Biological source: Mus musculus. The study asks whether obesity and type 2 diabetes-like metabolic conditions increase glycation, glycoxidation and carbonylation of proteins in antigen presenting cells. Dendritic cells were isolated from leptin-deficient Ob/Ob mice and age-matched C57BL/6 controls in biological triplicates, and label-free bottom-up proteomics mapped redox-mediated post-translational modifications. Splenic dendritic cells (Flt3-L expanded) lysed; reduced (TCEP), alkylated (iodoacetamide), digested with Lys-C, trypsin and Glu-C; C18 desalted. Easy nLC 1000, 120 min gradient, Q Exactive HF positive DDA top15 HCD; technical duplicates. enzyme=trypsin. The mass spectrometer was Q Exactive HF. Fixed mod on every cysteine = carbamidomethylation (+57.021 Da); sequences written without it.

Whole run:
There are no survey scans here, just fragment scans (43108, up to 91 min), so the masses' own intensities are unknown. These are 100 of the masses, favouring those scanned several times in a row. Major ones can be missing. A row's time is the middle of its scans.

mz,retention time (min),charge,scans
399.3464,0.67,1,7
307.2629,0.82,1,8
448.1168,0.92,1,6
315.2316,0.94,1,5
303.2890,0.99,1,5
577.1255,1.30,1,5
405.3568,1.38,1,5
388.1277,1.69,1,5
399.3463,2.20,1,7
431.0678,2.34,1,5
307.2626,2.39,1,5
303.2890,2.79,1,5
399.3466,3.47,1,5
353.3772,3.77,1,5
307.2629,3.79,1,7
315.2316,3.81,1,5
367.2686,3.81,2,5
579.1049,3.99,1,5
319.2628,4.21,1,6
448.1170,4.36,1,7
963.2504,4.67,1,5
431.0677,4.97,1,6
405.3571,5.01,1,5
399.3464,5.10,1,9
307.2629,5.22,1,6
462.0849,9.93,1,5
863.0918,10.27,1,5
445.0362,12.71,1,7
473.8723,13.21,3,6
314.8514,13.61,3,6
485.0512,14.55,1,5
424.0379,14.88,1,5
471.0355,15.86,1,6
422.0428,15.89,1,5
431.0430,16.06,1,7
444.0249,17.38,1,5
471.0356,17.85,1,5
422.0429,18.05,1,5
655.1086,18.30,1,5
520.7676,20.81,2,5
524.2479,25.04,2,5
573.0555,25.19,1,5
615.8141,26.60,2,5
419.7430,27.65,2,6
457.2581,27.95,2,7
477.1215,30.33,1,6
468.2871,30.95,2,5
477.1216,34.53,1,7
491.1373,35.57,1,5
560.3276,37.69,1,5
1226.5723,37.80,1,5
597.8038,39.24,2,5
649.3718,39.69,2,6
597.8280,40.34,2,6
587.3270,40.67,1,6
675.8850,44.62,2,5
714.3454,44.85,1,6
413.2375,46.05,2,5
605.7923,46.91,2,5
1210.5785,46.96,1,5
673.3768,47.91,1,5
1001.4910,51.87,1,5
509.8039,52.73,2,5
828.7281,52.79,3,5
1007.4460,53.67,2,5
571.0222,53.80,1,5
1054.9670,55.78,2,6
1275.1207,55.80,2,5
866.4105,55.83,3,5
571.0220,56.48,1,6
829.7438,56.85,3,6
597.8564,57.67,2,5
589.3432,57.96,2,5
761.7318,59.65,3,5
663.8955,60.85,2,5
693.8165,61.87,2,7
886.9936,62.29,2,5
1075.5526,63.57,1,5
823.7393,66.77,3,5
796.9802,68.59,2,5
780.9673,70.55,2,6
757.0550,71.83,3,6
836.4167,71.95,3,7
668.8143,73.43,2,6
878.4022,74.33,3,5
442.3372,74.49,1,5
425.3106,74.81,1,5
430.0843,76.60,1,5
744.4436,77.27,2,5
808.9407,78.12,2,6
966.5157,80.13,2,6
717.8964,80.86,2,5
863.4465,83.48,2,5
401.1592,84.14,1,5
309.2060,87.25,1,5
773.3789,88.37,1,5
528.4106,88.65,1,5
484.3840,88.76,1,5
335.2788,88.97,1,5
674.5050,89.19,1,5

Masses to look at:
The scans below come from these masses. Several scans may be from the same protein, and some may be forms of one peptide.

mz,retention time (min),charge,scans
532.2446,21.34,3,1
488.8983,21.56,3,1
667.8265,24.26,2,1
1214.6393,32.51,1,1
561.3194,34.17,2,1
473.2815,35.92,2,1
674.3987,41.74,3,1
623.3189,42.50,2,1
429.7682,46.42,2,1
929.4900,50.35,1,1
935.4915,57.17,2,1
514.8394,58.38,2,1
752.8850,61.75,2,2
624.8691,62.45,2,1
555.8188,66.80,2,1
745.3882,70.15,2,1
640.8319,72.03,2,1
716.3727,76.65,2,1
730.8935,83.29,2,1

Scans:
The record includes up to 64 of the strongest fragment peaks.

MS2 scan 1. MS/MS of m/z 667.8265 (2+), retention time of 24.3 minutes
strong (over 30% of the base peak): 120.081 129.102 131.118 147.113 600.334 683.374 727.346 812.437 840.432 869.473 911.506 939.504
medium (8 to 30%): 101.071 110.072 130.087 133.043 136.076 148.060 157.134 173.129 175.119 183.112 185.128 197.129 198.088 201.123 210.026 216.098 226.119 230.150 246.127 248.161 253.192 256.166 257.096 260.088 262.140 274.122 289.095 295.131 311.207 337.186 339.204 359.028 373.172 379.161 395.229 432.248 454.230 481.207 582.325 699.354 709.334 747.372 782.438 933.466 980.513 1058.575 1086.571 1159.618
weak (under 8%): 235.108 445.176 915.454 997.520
Matches:
  LCQSVM(+15.99)PAGIDK, 0.99
Protein: MKIAA0225 protein (Nup205, Q6ZQG1)
Marked peaks: 101.071 immonium Q, 129.102 y1-H2O+, 130.087 y1-NH3+, 133.043 immonium C(cam), 147.113 y1+, 226.119 int(PAG), 246.127 a2+, 262.140 y2+, 274.122 b2+, 339.204 int(PAGI), 432.248 y4+, 454.230 int(PAGID), 582.325 y6-H2O+, 600.334 y6+, 683.374 y7-CH4SO+, 747.372 y7+, 782.438 y8-CH4SO+, 869.473 y9-CH4SO+, 915.454 y9-H2O+, 933.466 y9+

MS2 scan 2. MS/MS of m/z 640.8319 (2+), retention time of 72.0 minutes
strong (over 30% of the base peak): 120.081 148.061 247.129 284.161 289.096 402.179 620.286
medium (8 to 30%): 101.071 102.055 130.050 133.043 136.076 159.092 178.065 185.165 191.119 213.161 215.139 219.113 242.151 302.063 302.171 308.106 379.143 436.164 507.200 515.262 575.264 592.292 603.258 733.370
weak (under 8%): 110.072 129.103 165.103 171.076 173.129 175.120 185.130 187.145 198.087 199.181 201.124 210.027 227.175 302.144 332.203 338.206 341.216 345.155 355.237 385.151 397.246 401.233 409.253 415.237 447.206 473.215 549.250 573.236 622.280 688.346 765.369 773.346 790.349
Matches:
  AFCQLISTLVE, 0.99
Protein: MKIAA0225 protein (Nup205, Q6ZQG1)
Marked peaks: 101.071 immonium Q, 102.055 immonium E, 120.081 immonium F, 130.050 y1-H2O+, 133.043 immonium C(cam), 148.061 y1+, 173.129 int(IS-CO), 185.165 int(LV-CO), 187.145 int(TL-CO), 191.119 a2+, 199.181 int(LI-CO), 201.124 int(IS), 213.161 int(LV), 215.139 int(TL), 219.113 b2+, 227.175 int(LI), 242.151 int(QL), 247.129 y2+, 284.161 int(IST-H2O), 289.096 int(CQ), 302.171 int(IST), 308.106 int(FC), 355.237 int(QLI), 379.143 b3+, 402.179 int(CQL), 436.164 int(FCQ), 507.200 b4+, 515.262 int(CQLI), 549.250 int(FCQL), 592.292 a5+, 603.258 b5-NH3+, 620.286 b5+, 733.370 b6+

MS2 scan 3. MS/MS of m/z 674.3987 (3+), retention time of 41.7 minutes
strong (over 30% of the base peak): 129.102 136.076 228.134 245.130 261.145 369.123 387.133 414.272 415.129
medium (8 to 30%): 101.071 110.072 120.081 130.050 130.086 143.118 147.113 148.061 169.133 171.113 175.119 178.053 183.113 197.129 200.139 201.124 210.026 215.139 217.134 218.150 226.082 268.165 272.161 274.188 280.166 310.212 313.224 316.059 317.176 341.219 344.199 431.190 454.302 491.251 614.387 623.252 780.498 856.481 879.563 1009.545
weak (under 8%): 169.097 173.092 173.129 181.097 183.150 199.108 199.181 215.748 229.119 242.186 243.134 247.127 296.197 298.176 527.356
Matches:
  LGGLLKPTVASQNQSLPVAK, 0.99
Protein: Phosphatidylinositol-binding clathrin assembly protein (Picalm, Q7M6Y3)
Marked peaks: 101.071 immonium Q, 129.102 y1-H2O+, 130.086 y1-NH3+, 143.118 a2+, 147.113 y1+, 171.113 b2+, 200.139 a3+, 201.124 y2-NH3+, 218.150 y2+, 228.134 b3+, 268.165 int(PVA), 272.161 int(TVA), 280.166 int(PTV-H2O), 298.176 int(PTV), 310.212 int(LPV), 313.224 a4+, 341.219 b4+, 414.272 y4+, 454.302 b5+, 527.356 y5+, 614.387 y6+, 780.498 b8+, 856.481 y8+, 879.563 b9+

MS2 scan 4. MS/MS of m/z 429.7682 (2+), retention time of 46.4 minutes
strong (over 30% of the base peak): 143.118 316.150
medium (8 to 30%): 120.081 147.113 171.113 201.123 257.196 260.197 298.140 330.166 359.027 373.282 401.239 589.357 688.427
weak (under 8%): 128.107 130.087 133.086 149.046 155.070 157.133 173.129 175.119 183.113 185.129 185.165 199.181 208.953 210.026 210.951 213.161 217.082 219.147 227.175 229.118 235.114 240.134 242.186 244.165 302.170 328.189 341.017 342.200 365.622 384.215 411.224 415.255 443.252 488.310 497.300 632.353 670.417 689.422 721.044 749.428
Matches:
  GIVTDLIK, 0.99
Protein: Stress-70 protein, mitochondrial (Hspa9, P38647)
Marked peaks: 130.087 y1-NH3+, 143.118 a2+, 147.113 y1+, 171.113 b2+, 173.129 int(VT-CO), 183.113 int(VT-H2O), 185.165 int(IV-CO), 199.181 int(LI-CO), 201.123 int(VT), 213.161 int(IV), 217.082 int(TD), 227.175 int(LI), 229.118 int(DL), 242.186 a3+, 260.197 y2+, 298.140 int(VTD-H2O), 316.150 int(VTD), 330.166 int(TDL), 342.200 int(DLI), 373.282 y3+, 443.252 int(TDLI), 488.310 y4+, 589.357 y5+, 670.417 y6-H2O+, 688.427 y6+

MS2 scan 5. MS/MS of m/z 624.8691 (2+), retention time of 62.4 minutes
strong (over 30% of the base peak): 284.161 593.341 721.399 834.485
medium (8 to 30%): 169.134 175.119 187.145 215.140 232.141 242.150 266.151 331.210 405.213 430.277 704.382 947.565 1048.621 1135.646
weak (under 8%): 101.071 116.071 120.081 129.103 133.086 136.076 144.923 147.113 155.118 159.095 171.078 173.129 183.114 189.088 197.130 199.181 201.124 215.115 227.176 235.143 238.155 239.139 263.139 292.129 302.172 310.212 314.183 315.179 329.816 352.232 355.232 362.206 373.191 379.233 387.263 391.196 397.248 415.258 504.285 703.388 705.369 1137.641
Matches:
  ISTILQYVVGR, 0.99
Protein: MKIAA0225 protein (Nup205, Q6ZQG1)
Marked peaks: 101.071 immonium Q, 136.076 immonium Y, 171.078 int(ST-H2O), 173.129 a2+, 175.119 y1+, 183.114 b2-H2O+, 187.145 int(TI-CO), 189.088 int(ST), 197.130 int(TI-H2O), 199.181 int(IL-CO), 201.124 b2+, 215.115 y2-NH3+, 215.140 int(TI), 227.176 int(IL), 232.141 y2+, 235.143 int(YV-CO), 242.150 int(LQ), 263.139 int(YV), 284.161 b3-H2O+, 292.129 int(QY), 302.172 b3+, 314.183 y3-NH3+, 331.210 y3+, 355.232 int(ILQ), 362.206 int(YVV), 387.263 a4+, 391.196 int(QYV), 397.248 b4-H2O+, 405.213 int(LQY), 415.258 b4+, 430.277 y4+, 504.285 int(LQYV), 593.341 y5+, 704.382 y6-NH3+, 721.399 y6+, 834.485 y7+, 947.565 y8+, 1048.621 y9+, 1135.646 y10+

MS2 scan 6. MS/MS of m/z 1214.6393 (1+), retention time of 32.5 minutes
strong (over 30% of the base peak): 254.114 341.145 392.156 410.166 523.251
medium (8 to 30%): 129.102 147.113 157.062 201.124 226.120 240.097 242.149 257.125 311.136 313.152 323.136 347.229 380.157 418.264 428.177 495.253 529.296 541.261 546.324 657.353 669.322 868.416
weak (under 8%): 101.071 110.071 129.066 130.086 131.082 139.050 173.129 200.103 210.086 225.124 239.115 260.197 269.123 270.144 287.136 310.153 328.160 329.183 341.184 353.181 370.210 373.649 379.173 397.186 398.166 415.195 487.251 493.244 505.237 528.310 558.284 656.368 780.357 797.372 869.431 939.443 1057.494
Matches:
  (-17.03)-QAASSLQQASLK, 0.99
Protein: Stress-70 protein, mitochondrial (Hspa9, P38647)
Marked peaks: 101.071 immonium Q, 129.102 y1-H2O+, 147.113 y1+, 173.129 int(SL-CO), 200.103 int(QA), 201.124 int(SL), 226.120 a3+, 242.149 int(LQ), 254.114 b3+, 257.125 int(QQ), 260.197 y2+, 269.123 int(QAS-H2O), 287.136 int(QAS), 313.152 a4+, 328.160 int(QQA), 329.183 int(SLQ), 341.145 b4+, 347.229 y3+, 370.210 int(LQQ), 415.195 int(QQAS), 418.264 y4+, 428.177 b5+, 523.251 b6-H2O+, 541.261 b6+, 546.324 y5+, 656.368 y6-H2O+, 657.353 y6-NH3+, 669.322 b7+, 780.357 b8-NH3+, 797.372 b8+, 868.416 b9+

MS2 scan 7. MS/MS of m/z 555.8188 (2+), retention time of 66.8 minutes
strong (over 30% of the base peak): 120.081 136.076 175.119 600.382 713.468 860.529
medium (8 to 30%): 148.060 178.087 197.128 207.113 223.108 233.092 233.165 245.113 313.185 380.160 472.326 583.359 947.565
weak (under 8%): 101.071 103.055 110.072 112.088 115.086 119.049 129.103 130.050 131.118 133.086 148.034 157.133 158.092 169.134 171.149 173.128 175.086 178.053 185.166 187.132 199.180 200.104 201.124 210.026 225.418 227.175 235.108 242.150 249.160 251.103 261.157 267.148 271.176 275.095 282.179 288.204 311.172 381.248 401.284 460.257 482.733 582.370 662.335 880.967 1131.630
Matches:
  YSFIQALIR, 0.99
Protein: MKIAA0225 protein (Nup205, Q6ZQG1)
Marked peaks: 101.071 immonium Q, 112.088 immonium R-NH3, 120.081 immonium F, 136.076 immonium Y, 158.092 y1-NH3+, 175.119 y1+, 199.180 int(LI-CO), 200.104 int(QA), 207.113 int(SF-CO), 223.108 a2+, 227.175 int(LI), 233.092 b2-H2O+, 233.165 int(FI-CO), 235.108 int(SF), 242.150 int(IQ), 251.103 b2+, 261.157 int(FI), 271.176 y2-NH3+, 288.204 y2+, 313.185 int(IQA), 380.160 b3-H2O+, 401.284 y3+, 460.257 int(FIQA), 472.326 y4+, 583.359 y5-NH3+, 600.382 y5+, 713.468 y6+, 860.529 y7+, 947.565 y8+

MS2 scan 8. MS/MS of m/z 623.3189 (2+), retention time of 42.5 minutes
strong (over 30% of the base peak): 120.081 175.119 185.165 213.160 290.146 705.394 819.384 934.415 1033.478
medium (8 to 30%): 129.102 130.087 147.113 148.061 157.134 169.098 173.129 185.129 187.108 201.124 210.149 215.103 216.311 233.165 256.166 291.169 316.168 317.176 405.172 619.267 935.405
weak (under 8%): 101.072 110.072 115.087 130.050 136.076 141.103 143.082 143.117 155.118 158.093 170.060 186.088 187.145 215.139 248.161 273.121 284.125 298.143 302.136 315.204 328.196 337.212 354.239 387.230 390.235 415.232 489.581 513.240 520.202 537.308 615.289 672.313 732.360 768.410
Matches:
  VLVDSLVDDDR, 0.99
Protein: MKIAA0225 protein (Nup205, Q6ZQG1)
Marked peaks: 158.093 y1-NH3+, 173.129 int(SL-CO), 175.119 y1+, 185.165 a2+, 187.108 int(VD-CO), 201.124 int(SL), 213.160 b2+, 215.103 int(VD), 273.121 y2-NH3+, 284.125 int(VDS-H2O), 290.146 y2+, 302.136 int(VDS), 405.172 y3+, 520.202 y4+, 619.267 y5+, 732.360 y6+, 819.384 y7+, 934.415 y8+, 1033.478 y9+

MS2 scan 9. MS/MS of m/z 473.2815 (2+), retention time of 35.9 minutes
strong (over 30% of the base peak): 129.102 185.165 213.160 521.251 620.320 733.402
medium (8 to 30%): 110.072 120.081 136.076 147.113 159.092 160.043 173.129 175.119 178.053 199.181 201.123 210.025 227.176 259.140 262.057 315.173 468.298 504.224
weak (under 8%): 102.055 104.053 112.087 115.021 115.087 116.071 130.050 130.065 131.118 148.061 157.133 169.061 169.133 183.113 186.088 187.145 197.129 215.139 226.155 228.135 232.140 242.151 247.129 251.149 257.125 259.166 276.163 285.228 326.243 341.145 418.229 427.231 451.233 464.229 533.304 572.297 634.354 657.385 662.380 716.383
Matches:
  VILVGGMTR, 0.99
Protein: Stress-70 protein, mitochondrial (Hspa9, P38647)
Marked peaks: 104.053 immonium M, 112.087 immonium R-NH3, 175.119 y1+, 185.165 a2+, 199.181 int(IL-CO), 213.160 b2+, 227.176 int(IL), 259.140 y2-NH3+, 326.243 b3+, 464.229 y4+, 504.224 y5-NH3+, 521.251 y5+, 620.320 y6+, 716.383 y7-NH3+, 733.402 y7+

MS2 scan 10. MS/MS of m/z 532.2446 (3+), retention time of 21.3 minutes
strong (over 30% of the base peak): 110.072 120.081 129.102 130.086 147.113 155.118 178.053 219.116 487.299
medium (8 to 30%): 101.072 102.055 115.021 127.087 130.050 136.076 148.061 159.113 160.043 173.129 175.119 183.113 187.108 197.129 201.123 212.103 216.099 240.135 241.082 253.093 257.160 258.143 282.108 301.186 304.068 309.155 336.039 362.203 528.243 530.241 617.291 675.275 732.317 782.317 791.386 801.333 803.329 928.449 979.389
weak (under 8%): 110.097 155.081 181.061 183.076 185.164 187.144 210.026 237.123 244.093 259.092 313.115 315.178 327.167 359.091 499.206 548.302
Matches:
  M(+15.99)VGDFTHDQSVSQK, 0.90
Protein: MKIAA0225 protein (Nup205, Q6ZQG1)
Marked peaks: 101.072 immonium Q, 110.072 immonium H, 120.081 immonium F, 129.102 y1-H2O+, 130.086 y1-NH3+, 147.113 y1+, 183.113 b2-CH4SO+, 219.116 a2+, 240.135 b3-CH4SO+, 257.160 y2-H2O+, 258.143 y2-NH3+, 362.203 y3+, 548.302 y5+, 791.386 y7+, 928.449 y8+

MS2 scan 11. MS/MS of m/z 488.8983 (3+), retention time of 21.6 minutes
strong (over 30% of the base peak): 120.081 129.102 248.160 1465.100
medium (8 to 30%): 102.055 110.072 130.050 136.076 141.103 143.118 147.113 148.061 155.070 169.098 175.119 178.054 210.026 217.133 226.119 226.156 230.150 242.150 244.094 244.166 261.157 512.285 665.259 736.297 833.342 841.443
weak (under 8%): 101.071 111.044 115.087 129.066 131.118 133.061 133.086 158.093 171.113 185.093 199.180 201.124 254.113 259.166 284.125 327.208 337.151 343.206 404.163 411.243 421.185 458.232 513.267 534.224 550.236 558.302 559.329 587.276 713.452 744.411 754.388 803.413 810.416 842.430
Matches:
  FKDQLPADECNK, 0.98
Protein: Stress-70 protein, mitochondrial (Hspa9, P38647)
Marked peaks: 101.071 immonium Q, 102.055 immonium E, 120.081 immonium F, 129.102 y1-H2O+, 147.113 y1+, 261.157 y2+, 404.163 y3-NH3+, 421.185 y3+, 458.232 b8++, 550.236 y4+, 665.259 y5+, 736.297 y6+, 833.342 y7+

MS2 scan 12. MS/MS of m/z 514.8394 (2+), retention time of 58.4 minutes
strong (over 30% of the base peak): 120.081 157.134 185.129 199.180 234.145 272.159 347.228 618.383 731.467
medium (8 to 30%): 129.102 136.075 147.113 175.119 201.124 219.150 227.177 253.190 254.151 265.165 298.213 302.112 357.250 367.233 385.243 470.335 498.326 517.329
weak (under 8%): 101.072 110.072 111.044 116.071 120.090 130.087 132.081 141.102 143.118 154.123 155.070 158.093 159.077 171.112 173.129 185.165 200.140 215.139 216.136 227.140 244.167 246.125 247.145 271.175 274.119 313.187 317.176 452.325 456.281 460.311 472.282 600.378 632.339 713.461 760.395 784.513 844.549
Matches:
  LALLTGIISK, 0.99
Protein: MKIAA0225 protein (Nup205, Q6ZQG1)
Marked peaks: 129.102 y1-H2O+, 130.087 y1-NH3+, 143.118 int(GI-CO), 147.113 y1+, 157.134 a2+, 159.077 int(TG), 171.112 int(GI), 173.129 int(IS-CO), 185.129 b2+, 199.180 int(LL-CO), 201.124 int(IS), 215.139 int(LT), 216.136 y2-H2O+, 227.177 int(LL), 234.145 y2+, 254.151 int(LTG-H2O), 272.159 int(LTG), 298.213 b3+, 347.228 y3+, 385.243 int(LLTG), 460.311 y4+, 517.329 y5+, 600.378 y6-H2O+, 618.383 y6+, 713.461 y7-H2O+, 731.467 y7+, 844.549 y8+

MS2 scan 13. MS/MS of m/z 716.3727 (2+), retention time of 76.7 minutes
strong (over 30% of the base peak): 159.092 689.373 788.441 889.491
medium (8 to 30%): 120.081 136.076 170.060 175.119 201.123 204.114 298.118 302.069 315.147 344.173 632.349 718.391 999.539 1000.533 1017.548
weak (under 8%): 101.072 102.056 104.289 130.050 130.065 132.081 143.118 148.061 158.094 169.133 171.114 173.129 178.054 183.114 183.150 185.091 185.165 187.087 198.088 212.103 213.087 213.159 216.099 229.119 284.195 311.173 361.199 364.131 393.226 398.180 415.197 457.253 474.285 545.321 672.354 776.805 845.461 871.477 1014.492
Matches:
  DIWQTVGSALWR, 0.99
Protein: MKIAA0225 protein (Nup205, Q6ZQG1)
Marked peaks: 101.072 immonium Q, 158.094 y1-NH3+, 159.092 immonium W, 175.119 y1+, 198.088 int(GSA-H2O), 201.123 a2+, 216.099 int(GSA), 229.119 b2+, 315.147 int(WQ), 344.173 y2-NH3+, 361.199 y2+, 415.197 b3+, 457.253 y3-NH3+, 474.285 y3+, 545.321 y4+, 632.349 y5+, 672.354 y6-NH3+, 689.373 y6+, 788.441 y7+, 871.477 y8-H2O+, 889.491 y8+, 999.539 y9-H2O+, 1000.533 y9-NH3+, 1017.548 y9+

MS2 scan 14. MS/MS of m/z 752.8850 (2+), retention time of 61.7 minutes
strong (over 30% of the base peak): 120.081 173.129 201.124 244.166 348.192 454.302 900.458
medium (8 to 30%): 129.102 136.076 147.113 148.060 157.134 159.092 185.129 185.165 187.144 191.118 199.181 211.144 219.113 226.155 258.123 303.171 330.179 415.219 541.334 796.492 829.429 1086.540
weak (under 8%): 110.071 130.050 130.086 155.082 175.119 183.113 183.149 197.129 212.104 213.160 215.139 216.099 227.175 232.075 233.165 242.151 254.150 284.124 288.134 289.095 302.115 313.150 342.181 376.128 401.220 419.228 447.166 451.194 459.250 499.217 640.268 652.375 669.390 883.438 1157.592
Matches:
  SLFAWACQSPLPK, 0.99
Protein: MKIAA0225 protein (Nup205, Q6ZQG1)
Marked peaks: 120.081 immonium F, 129.102 y1-H2O+, 130.086 y1-NH3+, 147.113 y1+, 159.092 immonium W, 173.129 a2+, 183.113 b2-H2O+, 183.149 int(PL-CO), 191.118 int(FA-CO), 201.124 b2+, 211.144 int(PL), 216.099 int(QS), 219.113 int(FA), 226.155 y2-H2O+, 232.075 int(AC), 244.166 y2+, 258.123 int(AW), 289.095 int(CQ), 313.150 int(QSP), 330.179 b3-H2O+, 348.192 b3+, 376.128 int(CQS), 401.220 b4-H2O+, 415.219 y7++, 419.228 b4+, 447.166 int(ACQS), 454.302 y4+, 541.334 y5+, 652.375 y6-NH3+, 669.390 y6+, 829.429 y7+, 883.438 y8-NH3+, 900.458 y8+, 1086.540 y9+

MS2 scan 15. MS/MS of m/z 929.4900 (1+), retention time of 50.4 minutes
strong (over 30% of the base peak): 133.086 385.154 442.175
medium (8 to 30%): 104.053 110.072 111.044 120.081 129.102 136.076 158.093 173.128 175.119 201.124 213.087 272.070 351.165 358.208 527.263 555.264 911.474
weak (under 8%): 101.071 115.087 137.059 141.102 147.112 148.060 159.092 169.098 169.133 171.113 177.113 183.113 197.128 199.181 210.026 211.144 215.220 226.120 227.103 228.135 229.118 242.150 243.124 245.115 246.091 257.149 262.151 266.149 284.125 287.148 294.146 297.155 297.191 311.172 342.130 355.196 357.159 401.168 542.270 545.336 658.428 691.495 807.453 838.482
Matches:
  (-17.03)-QCLGLLSR, 0.99
Protein: MKIAA0225 protein (Nup205, Q6ZQG1)
Marked peaks: 101.071 immonium Q, 175.119 y1+, 262.151 y2+, 272.070 b2+, 357.159 a3+, 385.154 b3+, 442.175 b4+, 527.263 a5+, 545.336 y5+, 555.264 b5+, 658.428 y6+, 911.474 parent-H2O+

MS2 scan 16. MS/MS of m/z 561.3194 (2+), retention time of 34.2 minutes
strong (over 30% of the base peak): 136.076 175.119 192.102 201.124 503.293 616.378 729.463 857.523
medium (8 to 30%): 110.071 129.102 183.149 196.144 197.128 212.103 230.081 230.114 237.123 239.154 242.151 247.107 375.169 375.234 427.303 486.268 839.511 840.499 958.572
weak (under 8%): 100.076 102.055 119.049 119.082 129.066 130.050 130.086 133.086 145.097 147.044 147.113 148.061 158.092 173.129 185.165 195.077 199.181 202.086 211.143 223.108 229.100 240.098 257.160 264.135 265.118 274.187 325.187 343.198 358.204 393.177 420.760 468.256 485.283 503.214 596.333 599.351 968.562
Matches:
  YTQILQTVR, 0.99
Protein: MKIAA0225 protein (Nup205, Q6ZQG1)
Marked peaks: 136.076 immonium Y, 158.092 y1-NH3+, 173.129 int(TV-CO), 175.119 y1+, 201.124 int(TV), 212.103 int(TQ-H2O), 230.114 int(TQ), 237.123 a2+, 242.151 int(QI), 247.107 b2-H2O+, 257.160 y2-NH3+, 265.118 b2+, 274.187 y2+, 325.187 int(TQI-H2O), 343.198 int(TQI), 358.204 y3-NH3+, 375.169 b3-H2O+, 375.234 y3+, 393.177 b3+, 485.283 y4-H2O+, 486.268 y4-NH3+, 503.293 y4+, 599.351 y5-NH3+, 616.378 y5+, 729.463 y6+, 839.511 y7-H2O+, 840.499 y7-NH3+, 857.523 y7+, 958.572 y8+

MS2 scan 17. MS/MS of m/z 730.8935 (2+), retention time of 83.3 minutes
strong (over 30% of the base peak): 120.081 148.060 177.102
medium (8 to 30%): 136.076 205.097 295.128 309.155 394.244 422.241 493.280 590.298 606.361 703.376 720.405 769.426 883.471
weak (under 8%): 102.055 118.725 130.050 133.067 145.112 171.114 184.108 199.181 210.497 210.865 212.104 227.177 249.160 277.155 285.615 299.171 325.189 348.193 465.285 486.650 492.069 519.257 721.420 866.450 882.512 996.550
Matches:
  NPPNLALYLLGFE, 0.98
Protein: MKIAA0225 protein (Nup205, Q6ZQG1)
Marked peaks: 102.055 immonium E, 120.081 immonium F, 130.050 y1-H2O+, 136.076 immonium Y, 148.060 y1+, 171.114 int(LG), 177.102 int(GF-CO), 184.108 a2+, 199.181 int(LL-CO), 205.097 int(GF), 212.104 b2+, 227.177 int(LL), 249.160 int(LY-CO), 277.155 int(LY), 295.128 y2+, 299.171 int(NLA), 309.155 b3+, 325.189 int(PNL), 348.193 int(ALY), 422.241 int(PPNL), 493.280 int(PPNLA), 519.257 b5-NH3+, 590.298 b6-NH3+, 606.361 int(PPNLAL), 703.376 b7-NH3+, 720.405 b7+, 866.450 b8-NH3+, 883.471 b8+, 996.550 b9+

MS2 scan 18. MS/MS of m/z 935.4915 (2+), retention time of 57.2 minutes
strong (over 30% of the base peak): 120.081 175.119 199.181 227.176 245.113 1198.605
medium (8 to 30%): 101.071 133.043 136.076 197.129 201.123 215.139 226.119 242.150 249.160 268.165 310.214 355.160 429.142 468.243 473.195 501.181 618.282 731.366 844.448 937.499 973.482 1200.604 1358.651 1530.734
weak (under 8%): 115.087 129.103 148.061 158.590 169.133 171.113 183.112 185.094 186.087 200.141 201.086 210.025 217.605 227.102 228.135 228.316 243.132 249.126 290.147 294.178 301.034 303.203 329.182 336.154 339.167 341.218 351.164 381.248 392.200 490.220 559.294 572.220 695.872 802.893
Matches:
  IILTACPQELIQAEDR, 0.99
Protein: MKIAA0225 protein (Nup205, Q6ZQG1)
Marked peaks: 101.071 immonium Q, 133.043 immonium C(cam), 175.119 y1+, 197.129 int(LT-H2O), 199.181 a2+, 201.086 int(AE), 215.139 int(LT), 226.119 int(PQ), 227.176 b2+, 242.150 int(IQ), 243.132 int(EL), 290.147 y2+, 355.160 int(PQE), 468.243 int(PQEL), 473.195 y4-NH3+, 490.220 y4+, 618.282 y5+, 731.366 y6+, 844.448 y7+, 973.482 y8+, 1198.605 y10+, 1358.651 y11+, 1530.734 y13+

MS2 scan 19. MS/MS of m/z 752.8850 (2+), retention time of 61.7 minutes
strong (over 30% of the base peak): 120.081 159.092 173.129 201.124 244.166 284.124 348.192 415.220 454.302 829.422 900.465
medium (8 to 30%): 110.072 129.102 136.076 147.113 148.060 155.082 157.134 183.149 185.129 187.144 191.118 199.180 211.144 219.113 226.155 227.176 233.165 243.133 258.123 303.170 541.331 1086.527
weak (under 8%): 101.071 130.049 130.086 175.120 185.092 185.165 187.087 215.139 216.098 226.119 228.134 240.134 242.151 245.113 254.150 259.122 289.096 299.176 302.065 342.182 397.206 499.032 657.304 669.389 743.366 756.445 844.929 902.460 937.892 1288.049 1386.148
The same precursor as scan 14 and at about the same time. Shared peaks include scan 14's y2+, y4+, y5+, y6+, y7+, y7++, y8+ and y9+.
Matches:
  SLFAWACQSPLPK, 0.99
Protein: MKIAA0225 protein (Nup205, Q6ZQG1)
Marked peaks: 101.071 immonium Q, 120.081 immonium F, 129.102 y1-H2O+, 130.086 y1-NH3+, 147.113 y1+, 159.092 immonium W, 173.129 a2+, 183.149 int(PL-CO), 185.092 int(SP), 191.118 int(FA-CO), 201.124 b2+, 211.144 int(PL), 216.098 int(QS), 219.113 int(FA), 226.155 y2-H2O+, 244.166 y2+, 258.123 int(AW), 289.096 int(CQ), 348.192 b3+, 415.220 y7++, 454.302 y4+, 541.331 y5+, 669.389 y6+, 829.422 y7+, 900.465 y8+, 1086.527 y9+

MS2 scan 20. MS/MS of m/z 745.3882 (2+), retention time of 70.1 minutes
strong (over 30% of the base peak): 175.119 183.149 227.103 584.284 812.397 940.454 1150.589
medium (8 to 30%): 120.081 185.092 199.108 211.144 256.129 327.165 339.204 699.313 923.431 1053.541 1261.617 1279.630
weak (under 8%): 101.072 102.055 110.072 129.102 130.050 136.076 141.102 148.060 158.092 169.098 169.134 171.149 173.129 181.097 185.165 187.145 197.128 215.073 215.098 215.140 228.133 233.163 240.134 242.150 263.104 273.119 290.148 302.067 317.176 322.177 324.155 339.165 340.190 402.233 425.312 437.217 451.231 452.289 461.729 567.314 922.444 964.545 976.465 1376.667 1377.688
Matches:
  IPEPLQLDFFDR, 0.99
Protein: MKIAA0225 protein (Nup205, Q6ZQG1)
Marked peaks: 101.072 immonium Q, 102.055 immonium E, 120.081 immonium F, 158.092 y1-NH3+, 175.119 y1+, 183.149 a2+, 199.108 int(PE-CO), 211.144 b2+, 227.103 int(PE), 242.150 int(LQ), 263.104 int(DF), 273.119 y2-NH3+, 290.148 y2+, 322.177 b3-H2O+, 324.155 int(PEP), 339.204 int(PLQ), 340.190 b3+, 437.217 y3+, 452.289 int(PLQL), 461.729 y7-H2O++, 567.314 int(PLQLD), 584.284 y4+, 699.313 y5+, 812.397 y6+, 922.444 y7-H2O+, 923.431 y7-NH3+, 940.454 y7+, 1150.589 y9+, 1261.617 y10-H2O+, 1279.630 y10+, 1376.667 y11+

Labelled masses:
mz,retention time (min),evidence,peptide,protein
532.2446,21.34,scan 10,M(+15.99)VGDFTHDQSVSQK,Nup205
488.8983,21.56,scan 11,FKDQLPADECNK,Hspa9
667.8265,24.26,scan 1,LCQSVM(+15.99)PAGIDK,Nup205
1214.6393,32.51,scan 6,(-17.03)-QAASSLQQASLK,Hspa9
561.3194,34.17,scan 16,YTQILQTVR,Nup205
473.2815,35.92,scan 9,VILVGGMTR,Hspa9
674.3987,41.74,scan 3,LGGLLKPTVASQNQSLPVAK,Picalm
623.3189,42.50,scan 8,VLVDSLVDDDR,Nup205
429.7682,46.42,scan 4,GIVTDLIK,Hspa9
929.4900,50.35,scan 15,(-17.03)-QCLGLLSR,Nup205
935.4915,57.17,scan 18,IILTACPQELIQAEDR,Nup205
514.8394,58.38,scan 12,LALLTGIISK,Nup205
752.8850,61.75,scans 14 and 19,SLFAWACQSPLPK,Nup205
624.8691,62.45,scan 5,ISTILQYVVGR,Nup205
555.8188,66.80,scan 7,YSFIQALIR,Nup205
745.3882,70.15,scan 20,IPEPLQLDFFDR,Nup205
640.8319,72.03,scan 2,AFCQLISTLVE,Nup205
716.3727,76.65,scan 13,DIWQTVGSALWR,Nup205
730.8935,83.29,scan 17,NPPNLALYLLGFE,Nup205

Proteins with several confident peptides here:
- Scans 1, 2, 5, 7, 8, 10, 12, 13, 14, 15, 16, 17, 18, 19 and 20: 14 peptides of MKIAA0225 protein (Nup205, Q6ZQG1). These scans cover residues 78-89, 290-302, 728-736, 765-775, 992-1005, 1057-1069, 1254-1265, 1318-1328, 1351-1366, 1583-1593, 1732-1741, 1773-1780, 1914-1925 and 2048-2056 of its 2067 residues.
- Scans 4, 6, 9 and 11: 4 peptides of Stress-70 protein, mitochondrial (Hspa9, P38647). These scans cover residues 353-360, 383-391, 599-610 and 635-646 of its 679 residues.